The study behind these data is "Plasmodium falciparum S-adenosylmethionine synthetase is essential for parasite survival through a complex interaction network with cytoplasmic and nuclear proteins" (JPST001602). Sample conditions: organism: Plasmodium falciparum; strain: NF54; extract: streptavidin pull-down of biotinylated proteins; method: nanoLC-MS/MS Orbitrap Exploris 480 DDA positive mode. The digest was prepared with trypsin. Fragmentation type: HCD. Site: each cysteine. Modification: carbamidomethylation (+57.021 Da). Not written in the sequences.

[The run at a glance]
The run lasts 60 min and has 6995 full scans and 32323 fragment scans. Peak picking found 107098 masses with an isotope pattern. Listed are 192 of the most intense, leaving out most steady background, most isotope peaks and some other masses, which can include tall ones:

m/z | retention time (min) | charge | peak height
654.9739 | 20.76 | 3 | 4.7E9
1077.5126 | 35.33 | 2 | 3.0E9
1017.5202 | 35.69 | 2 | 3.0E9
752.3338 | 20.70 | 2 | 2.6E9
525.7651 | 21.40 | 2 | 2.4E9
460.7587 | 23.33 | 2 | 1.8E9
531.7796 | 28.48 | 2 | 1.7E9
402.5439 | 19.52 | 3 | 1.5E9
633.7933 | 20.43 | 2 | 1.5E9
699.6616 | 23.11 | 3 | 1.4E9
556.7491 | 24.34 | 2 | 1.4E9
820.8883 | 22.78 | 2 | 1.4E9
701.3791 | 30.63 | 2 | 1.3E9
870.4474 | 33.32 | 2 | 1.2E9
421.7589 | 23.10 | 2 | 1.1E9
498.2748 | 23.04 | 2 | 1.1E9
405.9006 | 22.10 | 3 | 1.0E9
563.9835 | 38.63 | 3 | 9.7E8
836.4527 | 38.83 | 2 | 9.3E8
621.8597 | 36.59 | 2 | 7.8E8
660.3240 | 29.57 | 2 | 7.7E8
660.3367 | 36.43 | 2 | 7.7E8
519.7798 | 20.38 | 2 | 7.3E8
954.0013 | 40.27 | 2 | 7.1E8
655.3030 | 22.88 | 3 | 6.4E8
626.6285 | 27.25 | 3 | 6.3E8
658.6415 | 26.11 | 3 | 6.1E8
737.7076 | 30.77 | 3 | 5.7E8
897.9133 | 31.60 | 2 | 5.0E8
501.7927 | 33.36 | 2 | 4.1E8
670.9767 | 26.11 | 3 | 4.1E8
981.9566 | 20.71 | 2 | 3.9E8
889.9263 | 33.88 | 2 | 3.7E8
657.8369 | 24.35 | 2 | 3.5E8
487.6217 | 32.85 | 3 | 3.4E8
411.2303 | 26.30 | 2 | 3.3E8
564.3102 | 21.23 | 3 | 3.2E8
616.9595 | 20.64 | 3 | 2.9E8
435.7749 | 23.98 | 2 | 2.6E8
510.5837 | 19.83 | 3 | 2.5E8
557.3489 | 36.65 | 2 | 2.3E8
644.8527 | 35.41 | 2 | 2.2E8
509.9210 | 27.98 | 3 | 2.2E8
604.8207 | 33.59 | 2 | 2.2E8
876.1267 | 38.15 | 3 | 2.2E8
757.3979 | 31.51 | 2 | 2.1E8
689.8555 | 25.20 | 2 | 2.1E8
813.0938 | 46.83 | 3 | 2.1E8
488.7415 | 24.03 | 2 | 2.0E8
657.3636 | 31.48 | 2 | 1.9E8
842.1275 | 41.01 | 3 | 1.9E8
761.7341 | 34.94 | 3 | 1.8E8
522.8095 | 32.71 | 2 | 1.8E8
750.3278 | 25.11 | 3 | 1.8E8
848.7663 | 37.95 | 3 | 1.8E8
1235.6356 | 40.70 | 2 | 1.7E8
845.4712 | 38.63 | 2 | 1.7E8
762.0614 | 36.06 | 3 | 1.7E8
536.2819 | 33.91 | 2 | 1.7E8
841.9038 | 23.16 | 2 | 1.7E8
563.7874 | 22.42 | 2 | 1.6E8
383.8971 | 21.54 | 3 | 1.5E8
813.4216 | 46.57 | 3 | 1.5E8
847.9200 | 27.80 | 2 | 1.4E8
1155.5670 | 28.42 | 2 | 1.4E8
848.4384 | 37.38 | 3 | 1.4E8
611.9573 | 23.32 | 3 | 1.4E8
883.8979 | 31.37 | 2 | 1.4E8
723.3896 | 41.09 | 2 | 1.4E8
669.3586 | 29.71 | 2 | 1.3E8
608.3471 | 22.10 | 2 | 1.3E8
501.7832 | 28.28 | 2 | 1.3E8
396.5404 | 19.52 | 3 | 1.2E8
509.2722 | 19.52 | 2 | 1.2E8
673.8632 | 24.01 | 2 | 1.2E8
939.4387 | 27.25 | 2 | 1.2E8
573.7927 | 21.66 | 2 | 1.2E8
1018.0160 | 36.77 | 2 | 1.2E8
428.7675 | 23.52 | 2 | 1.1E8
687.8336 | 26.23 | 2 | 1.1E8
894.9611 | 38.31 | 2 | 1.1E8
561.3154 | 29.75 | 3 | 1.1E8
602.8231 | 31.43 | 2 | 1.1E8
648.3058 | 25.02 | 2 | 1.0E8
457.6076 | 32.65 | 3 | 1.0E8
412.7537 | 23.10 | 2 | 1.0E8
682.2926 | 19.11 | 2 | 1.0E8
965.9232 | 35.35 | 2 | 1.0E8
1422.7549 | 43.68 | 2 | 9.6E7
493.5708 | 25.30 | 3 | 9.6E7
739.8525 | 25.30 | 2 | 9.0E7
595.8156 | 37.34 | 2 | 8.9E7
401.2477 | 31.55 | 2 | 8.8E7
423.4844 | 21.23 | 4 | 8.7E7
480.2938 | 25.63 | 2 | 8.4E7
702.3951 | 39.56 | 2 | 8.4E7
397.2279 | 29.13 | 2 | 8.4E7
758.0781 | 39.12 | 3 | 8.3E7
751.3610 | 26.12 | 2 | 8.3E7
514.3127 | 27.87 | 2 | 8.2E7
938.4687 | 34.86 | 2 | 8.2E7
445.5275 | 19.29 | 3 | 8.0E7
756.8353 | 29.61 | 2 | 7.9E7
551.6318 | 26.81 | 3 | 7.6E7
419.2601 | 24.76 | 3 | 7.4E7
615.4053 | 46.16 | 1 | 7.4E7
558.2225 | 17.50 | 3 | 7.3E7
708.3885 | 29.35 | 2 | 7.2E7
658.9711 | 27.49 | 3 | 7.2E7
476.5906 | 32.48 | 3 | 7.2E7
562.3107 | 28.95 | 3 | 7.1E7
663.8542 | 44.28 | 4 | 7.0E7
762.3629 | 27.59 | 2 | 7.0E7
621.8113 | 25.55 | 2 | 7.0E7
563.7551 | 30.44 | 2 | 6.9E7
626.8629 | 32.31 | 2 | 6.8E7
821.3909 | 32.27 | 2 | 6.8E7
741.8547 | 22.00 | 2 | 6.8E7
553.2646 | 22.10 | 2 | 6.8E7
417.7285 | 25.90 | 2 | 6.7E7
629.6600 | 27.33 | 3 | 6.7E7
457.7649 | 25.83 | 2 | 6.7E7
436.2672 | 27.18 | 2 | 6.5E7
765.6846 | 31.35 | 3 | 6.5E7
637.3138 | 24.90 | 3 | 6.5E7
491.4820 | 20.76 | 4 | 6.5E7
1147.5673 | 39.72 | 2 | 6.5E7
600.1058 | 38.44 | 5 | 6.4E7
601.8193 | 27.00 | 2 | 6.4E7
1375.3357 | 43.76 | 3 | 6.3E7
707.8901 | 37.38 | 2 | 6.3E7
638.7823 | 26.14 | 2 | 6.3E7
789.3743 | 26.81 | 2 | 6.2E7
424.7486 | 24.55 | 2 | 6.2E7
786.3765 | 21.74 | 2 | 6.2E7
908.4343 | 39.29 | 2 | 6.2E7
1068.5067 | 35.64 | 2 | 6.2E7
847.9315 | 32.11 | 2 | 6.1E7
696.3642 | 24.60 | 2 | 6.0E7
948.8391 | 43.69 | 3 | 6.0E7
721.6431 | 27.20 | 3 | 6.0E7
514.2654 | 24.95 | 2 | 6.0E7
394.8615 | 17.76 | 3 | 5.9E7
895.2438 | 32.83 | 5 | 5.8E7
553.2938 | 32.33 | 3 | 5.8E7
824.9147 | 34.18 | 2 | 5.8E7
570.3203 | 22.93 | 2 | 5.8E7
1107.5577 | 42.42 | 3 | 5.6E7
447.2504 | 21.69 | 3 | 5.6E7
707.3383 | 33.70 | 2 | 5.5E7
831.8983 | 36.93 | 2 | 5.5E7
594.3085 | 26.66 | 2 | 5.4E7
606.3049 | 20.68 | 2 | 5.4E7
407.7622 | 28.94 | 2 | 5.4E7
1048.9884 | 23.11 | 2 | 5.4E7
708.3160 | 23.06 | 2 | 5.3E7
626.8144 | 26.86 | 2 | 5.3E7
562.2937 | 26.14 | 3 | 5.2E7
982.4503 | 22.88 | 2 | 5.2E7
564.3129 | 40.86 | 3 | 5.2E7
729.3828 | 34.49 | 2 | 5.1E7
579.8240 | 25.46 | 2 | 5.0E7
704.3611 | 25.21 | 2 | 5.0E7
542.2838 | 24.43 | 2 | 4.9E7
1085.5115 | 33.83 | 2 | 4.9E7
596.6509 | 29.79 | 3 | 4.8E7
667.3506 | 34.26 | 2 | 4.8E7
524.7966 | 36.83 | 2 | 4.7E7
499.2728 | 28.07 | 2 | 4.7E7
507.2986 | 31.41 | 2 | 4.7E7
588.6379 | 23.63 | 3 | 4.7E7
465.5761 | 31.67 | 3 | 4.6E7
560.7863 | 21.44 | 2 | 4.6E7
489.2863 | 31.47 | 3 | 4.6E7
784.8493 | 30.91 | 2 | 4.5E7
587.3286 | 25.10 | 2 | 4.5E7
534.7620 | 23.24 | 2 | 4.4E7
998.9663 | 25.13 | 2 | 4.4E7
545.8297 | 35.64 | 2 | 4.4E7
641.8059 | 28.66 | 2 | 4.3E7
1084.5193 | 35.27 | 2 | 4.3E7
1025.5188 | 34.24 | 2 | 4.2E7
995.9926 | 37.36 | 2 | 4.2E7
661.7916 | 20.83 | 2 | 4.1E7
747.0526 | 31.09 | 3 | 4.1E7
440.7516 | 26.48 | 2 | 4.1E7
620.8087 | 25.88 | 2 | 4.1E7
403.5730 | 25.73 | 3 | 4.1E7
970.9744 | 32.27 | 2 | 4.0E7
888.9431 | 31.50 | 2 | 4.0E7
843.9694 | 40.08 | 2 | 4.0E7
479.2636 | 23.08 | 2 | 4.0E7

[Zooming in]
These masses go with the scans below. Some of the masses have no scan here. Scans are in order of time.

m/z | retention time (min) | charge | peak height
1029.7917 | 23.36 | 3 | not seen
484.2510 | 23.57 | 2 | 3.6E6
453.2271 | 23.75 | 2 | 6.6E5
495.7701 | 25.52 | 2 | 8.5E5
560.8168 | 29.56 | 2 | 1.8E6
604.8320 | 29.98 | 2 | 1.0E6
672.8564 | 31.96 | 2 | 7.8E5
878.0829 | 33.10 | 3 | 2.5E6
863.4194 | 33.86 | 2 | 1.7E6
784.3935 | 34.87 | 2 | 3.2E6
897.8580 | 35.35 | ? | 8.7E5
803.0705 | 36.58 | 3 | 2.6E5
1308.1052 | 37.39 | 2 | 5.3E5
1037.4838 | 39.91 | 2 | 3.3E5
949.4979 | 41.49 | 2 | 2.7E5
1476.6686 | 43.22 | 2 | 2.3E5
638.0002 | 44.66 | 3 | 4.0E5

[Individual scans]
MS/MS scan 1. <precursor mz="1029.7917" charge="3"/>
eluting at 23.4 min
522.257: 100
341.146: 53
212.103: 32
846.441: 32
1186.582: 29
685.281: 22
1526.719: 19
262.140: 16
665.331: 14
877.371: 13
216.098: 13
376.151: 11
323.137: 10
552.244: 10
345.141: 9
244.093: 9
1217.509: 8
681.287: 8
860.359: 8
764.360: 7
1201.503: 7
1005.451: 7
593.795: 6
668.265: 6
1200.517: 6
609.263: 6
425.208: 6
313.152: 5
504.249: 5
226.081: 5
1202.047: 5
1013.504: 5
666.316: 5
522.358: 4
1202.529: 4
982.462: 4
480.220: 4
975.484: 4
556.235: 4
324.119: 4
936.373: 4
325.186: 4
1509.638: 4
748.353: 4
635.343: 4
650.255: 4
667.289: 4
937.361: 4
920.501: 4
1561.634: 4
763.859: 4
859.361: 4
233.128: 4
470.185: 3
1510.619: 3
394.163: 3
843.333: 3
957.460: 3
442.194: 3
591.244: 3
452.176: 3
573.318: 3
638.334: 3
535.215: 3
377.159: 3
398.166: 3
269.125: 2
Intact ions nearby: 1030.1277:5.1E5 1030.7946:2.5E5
Likeliest peptide: TNEPNEPNGPNGPNEPNEPNEPNIPYDK, fairly high, 90%
Peak identities: PN internal 212.103, b2 216.098, NE-H2O internal 226.081, NE internal 244.093, y2 262.140, PNG internal 269.125, NEP-H2O internal 323.137, PNI internal 325.186, NEP internal 341.146, b3 345.141, PYD internal 376.151, EPNG internal 398.166, y3 425.208, b4 442.194, PNGPN internal 480.220, y4-H2O 504.249, y4 522.257, PNEPN internal 552.244, b5 556.235, y10 2+ 593.795, PNEPNG internal 609.263, y5 635.343, PNEPNI internal 665.331, b6-NH3 668.265, PNEPNE internal 681.287, b6 685.281, y13 2+ 763.859, y7 846.441, b9-NH3 936.373, y8-H2O 957.460, y8 975.484, y10 1186.582, y22 2+ 1202.047, y13 1526.719, b15 1561.634

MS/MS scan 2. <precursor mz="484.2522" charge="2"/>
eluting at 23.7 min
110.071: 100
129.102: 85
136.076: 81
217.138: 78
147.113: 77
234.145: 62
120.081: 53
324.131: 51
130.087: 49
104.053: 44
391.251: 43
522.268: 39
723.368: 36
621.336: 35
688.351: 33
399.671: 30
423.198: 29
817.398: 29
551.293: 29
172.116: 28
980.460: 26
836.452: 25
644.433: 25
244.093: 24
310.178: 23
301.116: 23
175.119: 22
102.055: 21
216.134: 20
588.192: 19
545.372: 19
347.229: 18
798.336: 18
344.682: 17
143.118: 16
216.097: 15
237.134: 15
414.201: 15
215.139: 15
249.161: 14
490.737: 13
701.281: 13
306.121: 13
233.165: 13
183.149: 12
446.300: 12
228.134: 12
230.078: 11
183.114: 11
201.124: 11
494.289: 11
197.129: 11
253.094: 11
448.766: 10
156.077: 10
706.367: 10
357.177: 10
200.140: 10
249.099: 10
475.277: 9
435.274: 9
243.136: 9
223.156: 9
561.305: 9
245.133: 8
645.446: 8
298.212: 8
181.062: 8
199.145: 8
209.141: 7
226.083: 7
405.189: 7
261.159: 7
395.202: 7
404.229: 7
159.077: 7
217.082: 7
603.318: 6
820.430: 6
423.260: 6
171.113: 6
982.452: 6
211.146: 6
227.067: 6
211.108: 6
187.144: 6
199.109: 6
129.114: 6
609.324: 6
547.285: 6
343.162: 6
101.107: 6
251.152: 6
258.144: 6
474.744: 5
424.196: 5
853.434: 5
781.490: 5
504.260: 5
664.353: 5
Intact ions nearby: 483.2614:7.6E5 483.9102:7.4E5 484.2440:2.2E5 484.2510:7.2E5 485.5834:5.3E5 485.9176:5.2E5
Likeliest peptide: MLNDALYK, high, 99%
Peak identities: imm K 101.107, imm M 104.053, y1-H2O 129.102, y1-NH3 130.087, imm Y 136.076, y1 147.113, a2 217.138, b2 245.133, NDA internal 301.116, y2 310.178, LND internal 343.162, LNDA internal 414.201, y3 423.260, y5 609.324, y6 723.368, y7 836.452
Probable co-eluting peptide: INELYEHFQTR (3+, m/z 483.91): y1 175.119, b2 228.134, b3 357.177, y4 551.293, y5 688.351, y6 817.398, y7 980.460

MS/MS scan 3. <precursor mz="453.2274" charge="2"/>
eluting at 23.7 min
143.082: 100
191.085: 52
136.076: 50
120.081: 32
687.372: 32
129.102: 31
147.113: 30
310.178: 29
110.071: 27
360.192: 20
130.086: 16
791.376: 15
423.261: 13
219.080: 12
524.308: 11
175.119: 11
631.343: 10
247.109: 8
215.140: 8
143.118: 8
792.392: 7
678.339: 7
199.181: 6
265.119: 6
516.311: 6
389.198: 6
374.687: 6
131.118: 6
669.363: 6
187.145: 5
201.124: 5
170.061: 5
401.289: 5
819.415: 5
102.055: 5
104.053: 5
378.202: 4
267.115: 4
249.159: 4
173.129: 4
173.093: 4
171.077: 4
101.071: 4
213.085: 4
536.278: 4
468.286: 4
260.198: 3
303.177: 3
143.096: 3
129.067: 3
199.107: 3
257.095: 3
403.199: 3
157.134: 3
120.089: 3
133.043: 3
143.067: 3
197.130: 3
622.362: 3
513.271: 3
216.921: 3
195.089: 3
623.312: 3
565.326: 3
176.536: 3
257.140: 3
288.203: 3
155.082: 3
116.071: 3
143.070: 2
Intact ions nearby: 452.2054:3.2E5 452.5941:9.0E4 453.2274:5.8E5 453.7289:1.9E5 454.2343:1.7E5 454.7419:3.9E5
Likeliest peptide: SMYTLYK, high, 99%
Peak identities: imm M 104.053, y1-H2O 129.102, y1-NH3 130.086, imm Y 136.076, y1 147.113, a2 191.085, b2 219.080, y2 310.178, YTL-H2O internal 360.192, YTL internal 378.202, y3 423.261, y4 524.308, y5-H2O 669.363, y5 687.372

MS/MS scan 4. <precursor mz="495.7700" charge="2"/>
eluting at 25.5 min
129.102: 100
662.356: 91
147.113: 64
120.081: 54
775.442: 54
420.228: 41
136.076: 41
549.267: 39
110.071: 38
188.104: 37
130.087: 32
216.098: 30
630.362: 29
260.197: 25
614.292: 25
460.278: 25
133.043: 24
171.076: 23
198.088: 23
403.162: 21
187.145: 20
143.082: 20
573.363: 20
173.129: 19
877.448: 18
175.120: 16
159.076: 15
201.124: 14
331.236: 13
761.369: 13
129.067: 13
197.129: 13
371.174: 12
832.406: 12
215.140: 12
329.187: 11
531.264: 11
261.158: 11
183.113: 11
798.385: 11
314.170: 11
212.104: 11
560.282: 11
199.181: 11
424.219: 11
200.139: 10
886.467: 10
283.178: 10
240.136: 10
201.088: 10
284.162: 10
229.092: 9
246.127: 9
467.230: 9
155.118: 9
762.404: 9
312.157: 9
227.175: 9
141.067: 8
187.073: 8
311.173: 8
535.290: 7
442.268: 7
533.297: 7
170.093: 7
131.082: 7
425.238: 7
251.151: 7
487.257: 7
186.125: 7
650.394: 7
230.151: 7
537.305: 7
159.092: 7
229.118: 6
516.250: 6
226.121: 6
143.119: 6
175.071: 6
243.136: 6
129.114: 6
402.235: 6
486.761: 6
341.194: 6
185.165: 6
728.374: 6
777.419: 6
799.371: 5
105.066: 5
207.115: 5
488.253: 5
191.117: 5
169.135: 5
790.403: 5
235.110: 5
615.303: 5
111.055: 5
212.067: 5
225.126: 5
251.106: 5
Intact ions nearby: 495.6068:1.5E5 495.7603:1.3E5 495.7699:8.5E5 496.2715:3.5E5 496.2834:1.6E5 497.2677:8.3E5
Likeliest peptide: NTIIECLK, high, 99%
Peak identities: y1-H2O 129.102, y1-NH3 130.087, imm C(cam) 133.043, y1 147.113, a2 188.104, b2-H2O 198.088, b2 216.098, y2 260.197, b3-H2O 311.173, b3-NH3 312.157, b3 329.187, y3 420.228, b4-NH3 425.238, b4 442.268, parent-H2O 2+ 486.761, parent-NH3 2+ 487.257, IIEC internal 516.250, y4-H2O 531.264, y4 549.267, y5 662.356, y6 775.442

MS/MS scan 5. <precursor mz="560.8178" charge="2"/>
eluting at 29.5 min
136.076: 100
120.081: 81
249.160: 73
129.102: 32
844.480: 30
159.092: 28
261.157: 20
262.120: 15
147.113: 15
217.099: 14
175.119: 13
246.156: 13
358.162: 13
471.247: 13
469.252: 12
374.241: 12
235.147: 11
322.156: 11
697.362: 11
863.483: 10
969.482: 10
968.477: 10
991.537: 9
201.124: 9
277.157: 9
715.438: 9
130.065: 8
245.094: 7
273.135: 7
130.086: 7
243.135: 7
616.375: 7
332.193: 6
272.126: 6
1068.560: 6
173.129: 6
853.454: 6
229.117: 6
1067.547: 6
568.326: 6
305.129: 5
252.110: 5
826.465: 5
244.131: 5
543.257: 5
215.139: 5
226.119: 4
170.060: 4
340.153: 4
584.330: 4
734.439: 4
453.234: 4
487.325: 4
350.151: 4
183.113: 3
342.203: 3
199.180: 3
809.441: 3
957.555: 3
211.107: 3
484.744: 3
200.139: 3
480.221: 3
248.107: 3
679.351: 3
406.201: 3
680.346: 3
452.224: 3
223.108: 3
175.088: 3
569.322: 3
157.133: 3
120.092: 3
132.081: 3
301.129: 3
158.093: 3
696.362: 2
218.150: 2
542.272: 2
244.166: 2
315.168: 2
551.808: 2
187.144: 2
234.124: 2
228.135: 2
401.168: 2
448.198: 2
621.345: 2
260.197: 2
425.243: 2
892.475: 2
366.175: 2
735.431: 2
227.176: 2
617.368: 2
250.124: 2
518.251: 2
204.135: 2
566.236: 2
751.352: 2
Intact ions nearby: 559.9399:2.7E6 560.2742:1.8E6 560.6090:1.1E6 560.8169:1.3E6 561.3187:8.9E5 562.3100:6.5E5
Likeliest peptide: YIEVELINK, high, 99%
Peak identities: y1-H2O 129.102, y1-NH3 130.086, imm Y 136.076, y1 147.113, y2-NH3 244.131, y4 2+ 244.166, a2 249.160, y2 261.157, b2 277.157, EVE-H2O internal 340.153, IEV internal 342.203, EVE internal 358.162, y3 374.241, b3 406.201, IEVE internal 471.247, y4 487.325, parent-H2O 2+ 551.808, y6 715.438, y7-H2O 826.465, y7 844.480, y8 957.555

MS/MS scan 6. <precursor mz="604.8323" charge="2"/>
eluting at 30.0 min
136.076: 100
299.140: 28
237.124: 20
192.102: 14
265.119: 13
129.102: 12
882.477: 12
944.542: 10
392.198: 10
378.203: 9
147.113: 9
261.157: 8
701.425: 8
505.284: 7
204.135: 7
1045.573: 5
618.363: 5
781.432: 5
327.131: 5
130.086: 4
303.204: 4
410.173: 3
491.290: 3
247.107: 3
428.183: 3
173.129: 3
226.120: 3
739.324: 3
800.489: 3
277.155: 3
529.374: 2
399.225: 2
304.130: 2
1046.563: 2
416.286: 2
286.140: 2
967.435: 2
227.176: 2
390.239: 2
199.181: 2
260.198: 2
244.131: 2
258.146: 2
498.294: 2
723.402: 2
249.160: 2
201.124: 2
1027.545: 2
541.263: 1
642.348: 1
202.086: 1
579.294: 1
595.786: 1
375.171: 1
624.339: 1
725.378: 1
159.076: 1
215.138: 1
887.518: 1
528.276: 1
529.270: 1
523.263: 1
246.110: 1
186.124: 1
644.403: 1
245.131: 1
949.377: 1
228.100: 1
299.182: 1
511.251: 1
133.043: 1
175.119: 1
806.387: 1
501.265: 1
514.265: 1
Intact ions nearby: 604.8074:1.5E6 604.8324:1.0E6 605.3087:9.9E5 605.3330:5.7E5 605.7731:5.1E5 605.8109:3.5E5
Likeliest peptide: YTGSVGDLLVGK, high, 99%
Peak identities: y1-H2O 129.102, y1-NH3 130.086, imm Y 136.076, y1 147.113, TG internal 159.076, y2-H2O 186.124, LL-CO internal 199.181, y2 204.135, GSV-H2O internal 226.120, LL internal 227.176, TGS-H2O internal 228.100, a2 237.124, GSV internal 244.131, TGS internal 246.110, b2-H2O 247.107, b2 265.119, GDL internal 286.140, y3 303.204, b3-H2O 304.130, GDLL internal 399.225, y4 416.286, y5 529.374, y6 644.403, y7 701.425, y8 800.489, y9 887.518, y10 944.542
Probable co-eluting peptide: YYTYLIMNK (2+, m/z 604.81): y2 261.157, y3 392.198, b3 428.183, y4 505.284, y5 618.363, y6 781.432, y7 882.477

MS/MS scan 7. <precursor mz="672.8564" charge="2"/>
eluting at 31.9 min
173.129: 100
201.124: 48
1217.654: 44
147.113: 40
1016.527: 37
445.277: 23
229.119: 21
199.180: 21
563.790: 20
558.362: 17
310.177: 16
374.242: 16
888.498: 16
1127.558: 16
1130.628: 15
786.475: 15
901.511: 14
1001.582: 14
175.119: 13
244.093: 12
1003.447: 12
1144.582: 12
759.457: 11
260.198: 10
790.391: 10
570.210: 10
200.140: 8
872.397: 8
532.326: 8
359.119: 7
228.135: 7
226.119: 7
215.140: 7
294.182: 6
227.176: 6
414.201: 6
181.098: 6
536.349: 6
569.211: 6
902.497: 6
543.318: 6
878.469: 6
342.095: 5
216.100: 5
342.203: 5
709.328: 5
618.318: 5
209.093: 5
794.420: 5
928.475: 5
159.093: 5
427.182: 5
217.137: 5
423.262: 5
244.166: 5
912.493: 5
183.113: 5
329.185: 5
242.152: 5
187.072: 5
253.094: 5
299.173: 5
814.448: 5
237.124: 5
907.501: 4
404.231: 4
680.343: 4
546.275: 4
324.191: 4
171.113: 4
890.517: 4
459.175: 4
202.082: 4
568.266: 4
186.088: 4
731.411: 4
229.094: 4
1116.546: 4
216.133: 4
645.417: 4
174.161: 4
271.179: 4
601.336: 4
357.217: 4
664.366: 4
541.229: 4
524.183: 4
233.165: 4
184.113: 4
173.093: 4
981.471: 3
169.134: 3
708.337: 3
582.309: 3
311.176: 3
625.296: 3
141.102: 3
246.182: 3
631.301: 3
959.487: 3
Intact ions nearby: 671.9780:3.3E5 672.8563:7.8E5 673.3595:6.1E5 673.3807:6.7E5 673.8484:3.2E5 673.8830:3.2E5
Likeliest peptide: SLQDDLDIANIK, high, 99%
Peak identities: y1 147.113, a2 173.129, b2-H2O 183.113, AN internal 186.088, NI-CO internal 200.140, b2 201.124, QD-CO internal 216.100, NI internal 228.135, DL internal 229.119, LQ internal 242.152, QD internal 244.093, y2 260.198, IAN internal 299.173, b3-H2O 311.176, b3 329.185, LDI internal 342.203, y3-NH3 357.217, QDD internal 359.119, y3 374.242, DIAN internal 414.201, b4-NH3 427.182, y4 445.277, DDLD internal 459.175, b5-H2O 541.229, y5 558.362, y10-H2O 2+ 563.790, y7 786.475, y9 1016.527, y10-NH3 1127.558, y10 1144.582

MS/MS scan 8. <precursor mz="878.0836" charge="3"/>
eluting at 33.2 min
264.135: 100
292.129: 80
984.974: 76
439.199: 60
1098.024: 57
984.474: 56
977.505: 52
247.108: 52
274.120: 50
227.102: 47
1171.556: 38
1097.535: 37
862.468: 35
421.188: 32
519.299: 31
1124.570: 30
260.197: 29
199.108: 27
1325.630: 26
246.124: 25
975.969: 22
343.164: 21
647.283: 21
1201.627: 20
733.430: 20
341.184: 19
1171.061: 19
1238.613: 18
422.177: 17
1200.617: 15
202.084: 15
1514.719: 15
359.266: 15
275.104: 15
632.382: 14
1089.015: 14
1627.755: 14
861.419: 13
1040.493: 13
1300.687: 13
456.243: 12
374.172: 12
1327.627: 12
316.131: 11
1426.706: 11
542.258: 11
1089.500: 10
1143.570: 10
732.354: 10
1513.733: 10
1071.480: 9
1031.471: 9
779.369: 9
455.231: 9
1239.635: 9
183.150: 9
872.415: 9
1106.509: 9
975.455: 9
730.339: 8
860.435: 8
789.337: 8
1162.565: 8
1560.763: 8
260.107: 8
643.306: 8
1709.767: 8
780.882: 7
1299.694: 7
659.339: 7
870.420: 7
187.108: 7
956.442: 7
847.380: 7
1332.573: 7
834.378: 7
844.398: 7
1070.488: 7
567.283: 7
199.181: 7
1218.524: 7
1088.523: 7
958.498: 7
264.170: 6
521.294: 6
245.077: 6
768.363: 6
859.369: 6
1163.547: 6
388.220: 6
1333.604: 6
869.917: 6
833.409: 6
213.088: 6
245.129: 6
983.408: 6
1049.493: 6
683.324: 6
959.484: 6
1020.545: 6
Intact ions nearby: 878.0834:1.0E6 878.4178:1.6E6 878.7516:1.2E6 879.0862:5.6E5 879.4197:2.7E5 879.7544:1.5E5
Likeliest peptide: QYFPEPDKNSTSNFDETLCVLK, high, 99%
Peak identities: PE-CO internal 199.108, NS internal 202.084, PD internal 213.088, PE internal 227.102, DE internal 245.077, FP internal 245.129, CV internal 260.107, y2 260.197, a2 264.135, b2-H2O 274.120, b2-NH3 275.104, b2 292.129, PDK internal 341.184, y3 359.266, FPE internal 374.172, b3-H2O 421.188, b3-NH3 422.177, b3 439.199, y4 519.299, PDKNS internal 542.258, PEPDK internal 567.283, y5 632.382, PDKNST internal 643.306, b5-H2O 647.283, y6 733.430, b7-H2O 859.369, y7 862.468, y15-NH3 2+ 869.917, y15-NH3 2+ iso1 870.420, parent-NH3 3+ 872.415, y8-H2O 959.484, y17-H2O 2+ 975.455, y17-NH3 2+ 975.969, y8 977.505, y17 2+ 984.474, y17 2+ iso1 984.974, y18-NH3 2+ 1040.493, y19-H2O 2+ 1088.523, y19-NH3 2+ 1089.015, y19 2+ 1097.535, y9 1124.570, y20 2+ 1171.061, y20 2+ iso1 1171.556, y10 1238.613, y11 1325.630, y12 1426.706, y13 1513.733, y14 1627.755

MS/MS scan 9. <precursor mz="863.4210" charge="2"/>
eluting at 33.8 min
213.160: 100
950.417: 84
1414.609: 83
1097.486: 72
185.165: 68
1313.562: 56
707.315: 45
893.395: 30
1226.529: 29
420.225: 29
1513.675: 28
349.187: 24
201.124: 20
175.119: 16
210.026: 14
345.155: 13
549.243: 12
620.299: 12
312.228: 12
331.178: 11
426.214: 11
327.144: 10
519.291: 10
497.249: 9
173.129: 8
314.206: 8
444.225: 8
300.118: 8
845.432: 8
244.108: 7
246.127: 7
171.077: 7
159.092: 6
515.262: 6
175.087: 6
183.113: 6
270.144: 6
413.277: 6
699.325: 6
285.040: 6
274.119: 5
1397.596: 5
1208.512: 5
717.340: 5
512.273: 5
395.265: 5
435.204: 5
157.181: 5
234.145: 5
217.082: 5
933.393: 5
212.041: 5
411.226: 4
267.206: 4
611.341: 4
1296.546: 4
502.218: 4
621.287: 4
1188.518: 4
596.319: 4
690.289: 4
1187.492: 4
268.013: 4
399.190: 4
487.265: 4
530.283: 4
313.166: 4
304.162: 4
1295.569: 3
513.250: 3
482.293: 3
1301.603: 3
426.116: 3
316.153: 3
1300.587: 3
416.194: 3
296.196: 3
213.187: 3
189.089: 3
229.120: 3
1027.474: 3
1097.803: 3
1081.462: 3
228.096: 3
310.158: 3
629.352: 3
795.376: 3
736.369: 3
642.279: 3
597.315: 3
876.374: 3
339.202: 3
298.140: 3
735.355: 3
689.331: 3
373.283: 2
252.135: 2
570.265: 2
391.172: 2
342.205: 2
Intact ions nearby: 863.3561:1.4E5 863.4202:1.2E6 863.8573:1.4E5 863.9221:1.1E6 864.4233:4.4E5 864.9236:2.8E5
Likeliest peptide: VLVTSEFGWSANMER, high, 99%
Peak identities: imm W 159.092, TS-H2O internal 171.077, VT-CO internal 173.129, y1 175.119, VT-H2O internal 183.113, a2 185.165, TS internal 189.089, VT internal 201.124, b2 213.160, SE internal 217.082, GW internal 244.108, WS-CO internal 246.127, WS internal 274.119, LVT-H2O internal 296.196, y2 304.162, b3 312.228, LVT internal 314.206, WSA-H2O internal 327.144, WSA internal 345.155, b4-H2O 395.265, b4 413.277, y3 435.204, b5-H2O 482.293, y4 549.243, b6-H2O 611.341, b6 629.352, y6-NH3 690.289, y6 707.315, y7-NH3 876.374, y7 893.395, y8-NH3 933.393, y8 950.417, y9 1097.486, y10-H2O 1208.512, y10 1226.529, y11 1313.562, y12 1414.609, y13 1513.675

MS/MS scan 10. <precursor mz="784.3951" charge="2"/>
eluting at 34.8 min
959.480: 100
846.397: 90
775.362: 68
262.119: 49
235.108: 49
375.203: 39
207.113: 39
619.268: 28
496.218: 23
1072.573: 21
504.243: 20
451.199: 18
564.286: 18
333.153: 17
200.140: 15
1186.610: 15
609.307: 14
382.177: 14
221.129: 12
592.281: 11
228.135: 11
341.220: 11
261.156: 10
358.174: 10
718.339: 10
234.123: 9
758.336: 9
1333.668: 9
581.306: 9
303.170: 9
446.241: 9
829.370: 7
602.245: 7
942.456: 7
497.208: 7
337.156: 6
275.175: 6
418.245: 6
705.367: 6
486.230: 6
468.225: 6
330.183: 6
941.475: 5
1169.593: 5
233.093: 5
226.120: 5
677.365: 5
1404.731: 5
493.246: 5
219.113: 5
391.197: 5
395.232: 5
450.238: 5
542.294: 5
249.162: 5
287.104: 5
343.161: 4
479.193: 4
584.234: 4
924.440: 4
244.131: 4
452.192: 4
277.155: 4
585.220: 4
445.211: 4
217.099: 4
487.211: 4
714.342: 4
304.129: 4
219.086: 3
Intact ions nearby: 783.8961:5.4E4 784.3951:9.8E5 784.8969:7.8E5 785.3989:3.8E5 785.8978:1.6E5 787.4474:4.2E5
Likeliest peptide: YAFNILAGVDENNK, high, 99%
Peak identities: NI-CO internal 200.140, a2 207.113, b2-H2O 217.099, AF internal 219.113, NI internal 228.135, FN-CO internal 234.123, b2 235.108, y2-NH3 244.131, y2 261.156, FN internal 262.119, NIL internal 341.220, AGVD internal 343.161, y3-NH3 358.174, y3 375.203, b3 382.177, AFNI internal 446.241, a4 468.225, b4-NH3 479.193, y4-H2O 486.230, y4-NH3 487.211, b4 496.218, y4 504.243, a5 581.306, b5-NH3 592.281, y5-NH3 602.245, b5 609.307, y5 619.268, b6-NH3 705.367, y6 718.339, y7-NH3 758.336, y7 775.362, y8-NH3 829.370, y8 846.397, y9-H2O 941.475, y9-NH3 942.456, y9 959.480, y10 1072.573, y11-NH3 1169.593, y11 1186.610, y12 1333.668, y13 1404.731

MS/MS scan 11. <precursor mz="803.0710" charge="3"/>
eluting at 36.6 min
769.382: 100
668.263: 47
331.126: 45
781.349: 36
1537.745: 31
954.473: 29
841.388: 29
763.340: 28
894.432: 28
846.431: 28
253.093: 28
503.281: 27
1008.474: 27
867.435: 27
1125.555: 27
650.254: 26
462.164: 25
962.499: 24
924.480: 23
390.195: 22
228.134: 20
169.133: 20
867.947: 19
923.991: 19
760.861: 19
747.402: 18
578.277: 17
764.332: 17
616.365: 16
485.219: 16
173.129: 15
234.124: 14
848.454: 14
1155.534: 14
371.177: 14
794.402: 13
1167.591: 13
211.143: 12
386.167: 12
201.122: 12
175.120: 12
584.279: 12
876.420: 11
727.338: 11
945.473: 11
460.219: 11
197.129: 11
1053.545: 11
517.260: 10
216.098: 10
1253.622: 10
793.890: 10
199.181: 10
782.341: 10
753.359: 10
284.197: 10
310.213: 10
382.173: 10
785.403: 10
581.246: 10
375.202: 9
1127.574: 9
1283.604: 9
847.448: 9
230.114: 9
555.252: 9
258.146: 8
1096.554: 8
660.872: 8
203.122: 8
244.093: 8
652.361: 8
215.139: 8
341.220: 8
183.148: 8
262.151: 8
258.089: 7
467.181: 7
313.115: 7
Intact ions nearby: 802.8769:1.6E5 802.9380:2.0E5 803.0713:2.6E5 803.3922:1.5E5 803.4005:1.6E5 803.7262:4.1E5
Likeliest peptide: SDQMVLPVPCLNVINGGSHAGNK, fairly high, 90%
Peak identities: VLP internal 310.213, b3-H2O 313.115, b3 331.126, PCL internal 371.177, b4 462.164, PCLN internal 485.219, y8 727.338, b7-H2O 753.359, y15-NH3 2+ 760.861, y15 2+ 769.382, y9 841.388, y17 2+ 867.435, y18 2+ 923.991, y10 954.473, y11 1053.545, y12 1167.591, y15 1537.745

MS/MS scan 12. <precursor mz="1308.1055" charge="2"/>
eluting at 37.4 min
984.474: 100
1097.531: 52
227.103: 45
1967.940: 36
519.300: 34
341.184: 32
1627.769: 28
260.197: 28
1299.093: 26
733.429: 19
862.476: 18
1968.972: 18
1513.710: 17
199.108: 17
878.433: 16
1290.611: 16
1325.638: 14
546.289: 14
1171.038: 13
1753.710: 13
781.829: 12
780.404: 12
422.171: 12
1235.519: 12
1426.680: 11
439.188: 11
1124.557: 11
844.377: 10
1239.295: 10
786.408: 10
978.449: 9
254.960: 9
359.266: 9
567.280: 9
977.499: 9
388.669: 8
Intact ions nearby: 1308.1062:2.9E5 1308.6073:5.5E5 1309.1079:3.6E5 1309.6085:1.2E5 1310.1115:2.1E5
Compared with scan 8, the neutral mass is about 17.03 Da lighter. Shared peaks include that scan's y9, y11, y12, y13, y14, y17 2+, y19 2+ and y20 2+. Shifted by that mass: scan 8's b3 to 422.171.
Likeliest peptide: [Gln->pyro-Glu]-QYFPEPDKNSTSNFDETLCVLK, high, 99%
Peak identities: PE-CO internal 199.108, PE internal 227.103, y2 260.197, PDK internal 341.184, y3 359.266, b3 422.171, y4 519.300, PEPDK internal 567.280, y6 733.429, y7 862.476, y15 2+ 878.433, y8 977.499, y17 2+ 984.474, y19 2+ 1097.531, y9 1124.557, y20 2+ 1171.038, parent-H2O 2+ 1299.093, y11 1325.638, y12 1426.680, y13 1513.710, y14 1627.769, b15 1753.710, y17 1967.940

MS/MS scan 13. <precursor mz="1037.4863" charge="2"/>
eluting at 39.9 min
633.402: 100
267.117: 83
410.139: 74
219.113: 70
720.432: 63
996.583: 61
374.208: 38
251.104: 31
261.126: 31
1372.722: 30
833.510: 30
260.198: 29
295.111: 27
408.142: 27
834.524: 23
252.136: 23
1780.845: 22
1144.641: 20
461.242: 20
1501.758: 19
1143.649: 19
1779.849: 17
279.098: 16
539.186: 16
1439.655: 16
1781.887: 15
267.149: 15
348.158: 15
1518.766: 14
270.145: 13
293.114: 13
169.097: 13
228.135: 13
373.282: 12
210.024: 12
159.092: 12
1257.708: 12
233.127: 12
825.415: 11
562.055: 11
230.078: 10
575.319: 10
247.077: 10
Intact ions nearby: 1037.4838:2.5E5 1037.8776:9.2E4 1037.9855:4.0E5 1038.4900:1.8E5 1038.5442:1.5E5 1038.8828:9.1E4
Likeliest peptide: YMDYEDNFYLSPYIIK, high, 99%
Peak identities: DN internal 230.078, PY-CO internal 233.127, MD internal 247.077, DY-CO internal 251.104, y2 260.198, PY internal 261.126, a2 267.117, DY internal 279.098, YE internal 293.114, b2 295.111, SPY internal 348.158, y3 373.282, PYI internal 374.208, DYE internal 408.142, b3 410.139, YLSP internal 461.242, MDYE internal 539.186, y5 633.402, y6 720.432, y7 833.510, y8 996.583, y9 1143.649, y10 1257.708, y11 1372.722, y12 1501.758, y14 1779.849, y14 iso1 1780.845

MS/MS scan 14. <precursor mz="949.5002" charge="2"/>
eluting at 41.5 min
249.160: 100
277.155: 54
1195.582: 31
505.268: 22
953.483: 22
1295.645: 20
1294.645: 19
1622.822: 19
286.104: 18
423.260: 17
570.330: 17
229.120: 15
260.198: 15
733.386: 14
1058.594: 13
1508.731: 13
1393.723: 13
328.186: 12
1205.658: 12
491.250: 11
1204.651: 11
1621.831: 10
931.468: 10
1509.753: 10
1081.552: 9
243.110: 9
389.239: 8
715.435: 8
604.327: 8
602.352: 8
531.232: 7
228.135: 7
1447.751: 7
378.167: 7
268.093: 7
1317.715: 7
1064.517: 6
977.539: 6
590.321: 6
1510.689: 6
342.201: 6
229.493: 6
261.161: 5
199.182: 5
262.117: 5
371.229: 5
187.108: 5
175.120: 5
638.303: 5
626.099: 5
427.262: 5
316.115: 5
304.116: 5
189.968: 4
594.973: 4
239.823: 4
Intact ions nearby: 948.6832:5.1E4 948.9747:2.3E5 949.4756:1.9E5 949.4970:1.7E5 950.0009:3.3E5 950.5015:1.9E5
Likeliest peptide: YILDVVNQGYYFYLK, fairly high, 90%
Peak identities: LD internal 229.120, NQ internal 243.110, a2 249.160, y2 260.198, b2 277.155, LDV internal 328.186, ILD internal 342.201, y3 423.260, b4 505.268, y4 570.330, b5 604.327, y5 733.386, y7 953.483, y8-NH3 1064.517, y8 1081.552, y9 1195.582, y10 1294.645, y10 iso1 1295.645, y11 1393.723, y12 1508.731, y13 1621.831, y13 iso1 1622.822

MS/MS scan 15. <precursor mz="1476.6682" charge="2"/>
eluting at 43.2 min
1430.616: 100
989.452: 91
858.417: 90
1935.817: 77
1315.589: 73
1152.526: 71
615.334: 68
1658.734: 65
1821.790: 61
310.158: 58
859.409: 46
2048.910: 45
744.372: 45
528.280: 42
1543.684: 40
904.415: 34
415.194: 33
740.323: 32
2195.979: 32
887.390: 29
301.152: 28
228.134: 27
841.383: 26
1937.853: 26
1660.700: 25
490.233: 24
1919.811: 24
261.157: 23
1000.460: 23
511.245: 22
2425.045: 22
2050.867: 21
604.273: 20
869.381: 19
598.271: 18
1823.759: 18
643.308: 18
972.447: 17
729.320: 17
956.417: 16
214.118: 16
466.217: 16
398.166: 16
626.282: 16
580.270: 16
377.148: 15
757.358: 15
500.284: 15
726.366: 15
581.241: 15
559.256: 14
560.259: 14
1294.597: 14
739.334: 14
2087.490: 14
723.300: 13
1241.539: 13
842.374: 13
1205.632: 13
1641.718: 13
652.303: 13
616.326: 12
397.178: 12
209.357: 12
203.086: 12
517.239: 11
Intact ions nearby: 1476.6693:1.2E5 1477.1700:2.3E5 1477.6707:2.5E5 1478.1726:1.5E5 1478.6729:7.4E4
Likeliest peptide: SNVNLDNFLNYDIDYYMNEK[Biotin]NK, fairly high, 90%
Peak identities: NV internal 214.118, NL internal 228.134, y2 261.157, b3 301.152, DNF internal 377.148, b4-H2O 397.178, b4-NH3 398.166, b4 415.194, LDNF internal 490.233, a5 500.284, b5-NH3 511.245, b5 528.280, NEK[Biotin] internal 598.271, y3 615.334, b6-NH3 626.282, b6 643.308, y4-H2O 726.366, b7-H2O 739.334, b7-NH3 740.323, y4 744.372, b7 757.358, y5-NH3 841.383, y5 858.417, b8-NH3 887.390, b8 904.415, y6-NH3 972.447, y6 989.452, b9-NH3 1000.460, y7 1152.526, b11 1294.597, y8 1315.589, y9 1430.616, y10 1543.684, y11-NH3 1641.718, y11 1658.734, y12 1821.790, y13 1935.817, y14 2048.910, y15 2195.979, y17 2425.045

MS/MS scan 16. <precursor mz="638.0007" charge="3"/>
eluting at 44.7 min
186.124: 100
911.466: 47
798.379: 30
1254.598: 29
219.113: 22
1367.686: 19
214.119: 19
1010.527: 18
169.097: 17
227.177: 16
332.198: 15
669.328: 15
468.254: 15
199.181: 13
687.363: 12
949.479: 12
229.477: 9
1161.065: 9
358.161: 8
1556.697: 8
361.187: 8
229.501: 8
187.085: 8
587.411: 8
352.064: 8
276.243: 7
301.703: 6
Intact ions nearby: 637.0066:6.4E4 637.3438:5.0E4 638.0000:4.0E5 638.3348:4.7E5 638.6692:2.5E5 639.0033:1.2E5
Likeliest peptide: NVFAIIDEVIENSPSHK, high, 99%
Peak identities: a2 186.124, II-CO internal 199.181, b2 214.119, FA internal 219.113, II internal 227.177, FAI internal 332.198, IDE internal 358.161, b3 361.187, y4 468.254, y6 669.328, y7 798.379, y8 911.466, y9 1010.527, y11 1254.598, y12 1367.686

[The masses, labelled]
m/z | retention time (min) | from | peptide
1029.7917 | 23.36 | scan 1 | TNEPNEPNGPNGPNEPNEPNEPNIPYDK
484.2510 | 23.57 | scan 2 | MLNDALYK
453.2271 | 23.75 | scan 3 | SMYTLYK
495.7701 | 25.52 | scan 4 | NTIIECLK
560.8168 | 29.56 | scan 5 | YIEVELINK
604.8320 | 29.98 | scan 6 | YTGSVGDLLVGK
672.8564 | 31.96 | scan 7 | SLQDDLDIANIK
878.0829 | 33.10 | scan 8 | QYFPEPDKNSTSNFDETLCVLK
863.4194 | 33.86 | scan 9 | VLVTSEFGWSANMER
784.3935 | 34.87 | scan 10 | YAFNILAGVDENNK
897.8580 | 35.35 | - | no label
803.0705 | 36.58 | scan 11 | SDQMVLPVPCLNVINGGSHAGNK
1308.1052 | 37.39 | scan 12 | [Gln->pyro-Glu]-QYFPEPDKNSTSNFDETLCVLK
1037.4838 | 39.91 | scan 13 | YMDYEDNFYLSPYIIK
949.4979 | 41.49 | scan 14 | YILDVVNQGYYFYLK
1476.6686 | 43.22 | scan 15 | SNVNLDNFLNYDIDYYMNEK[Biotin]NK
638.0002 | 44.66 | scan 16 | NVFAIIDEVIENSPSHK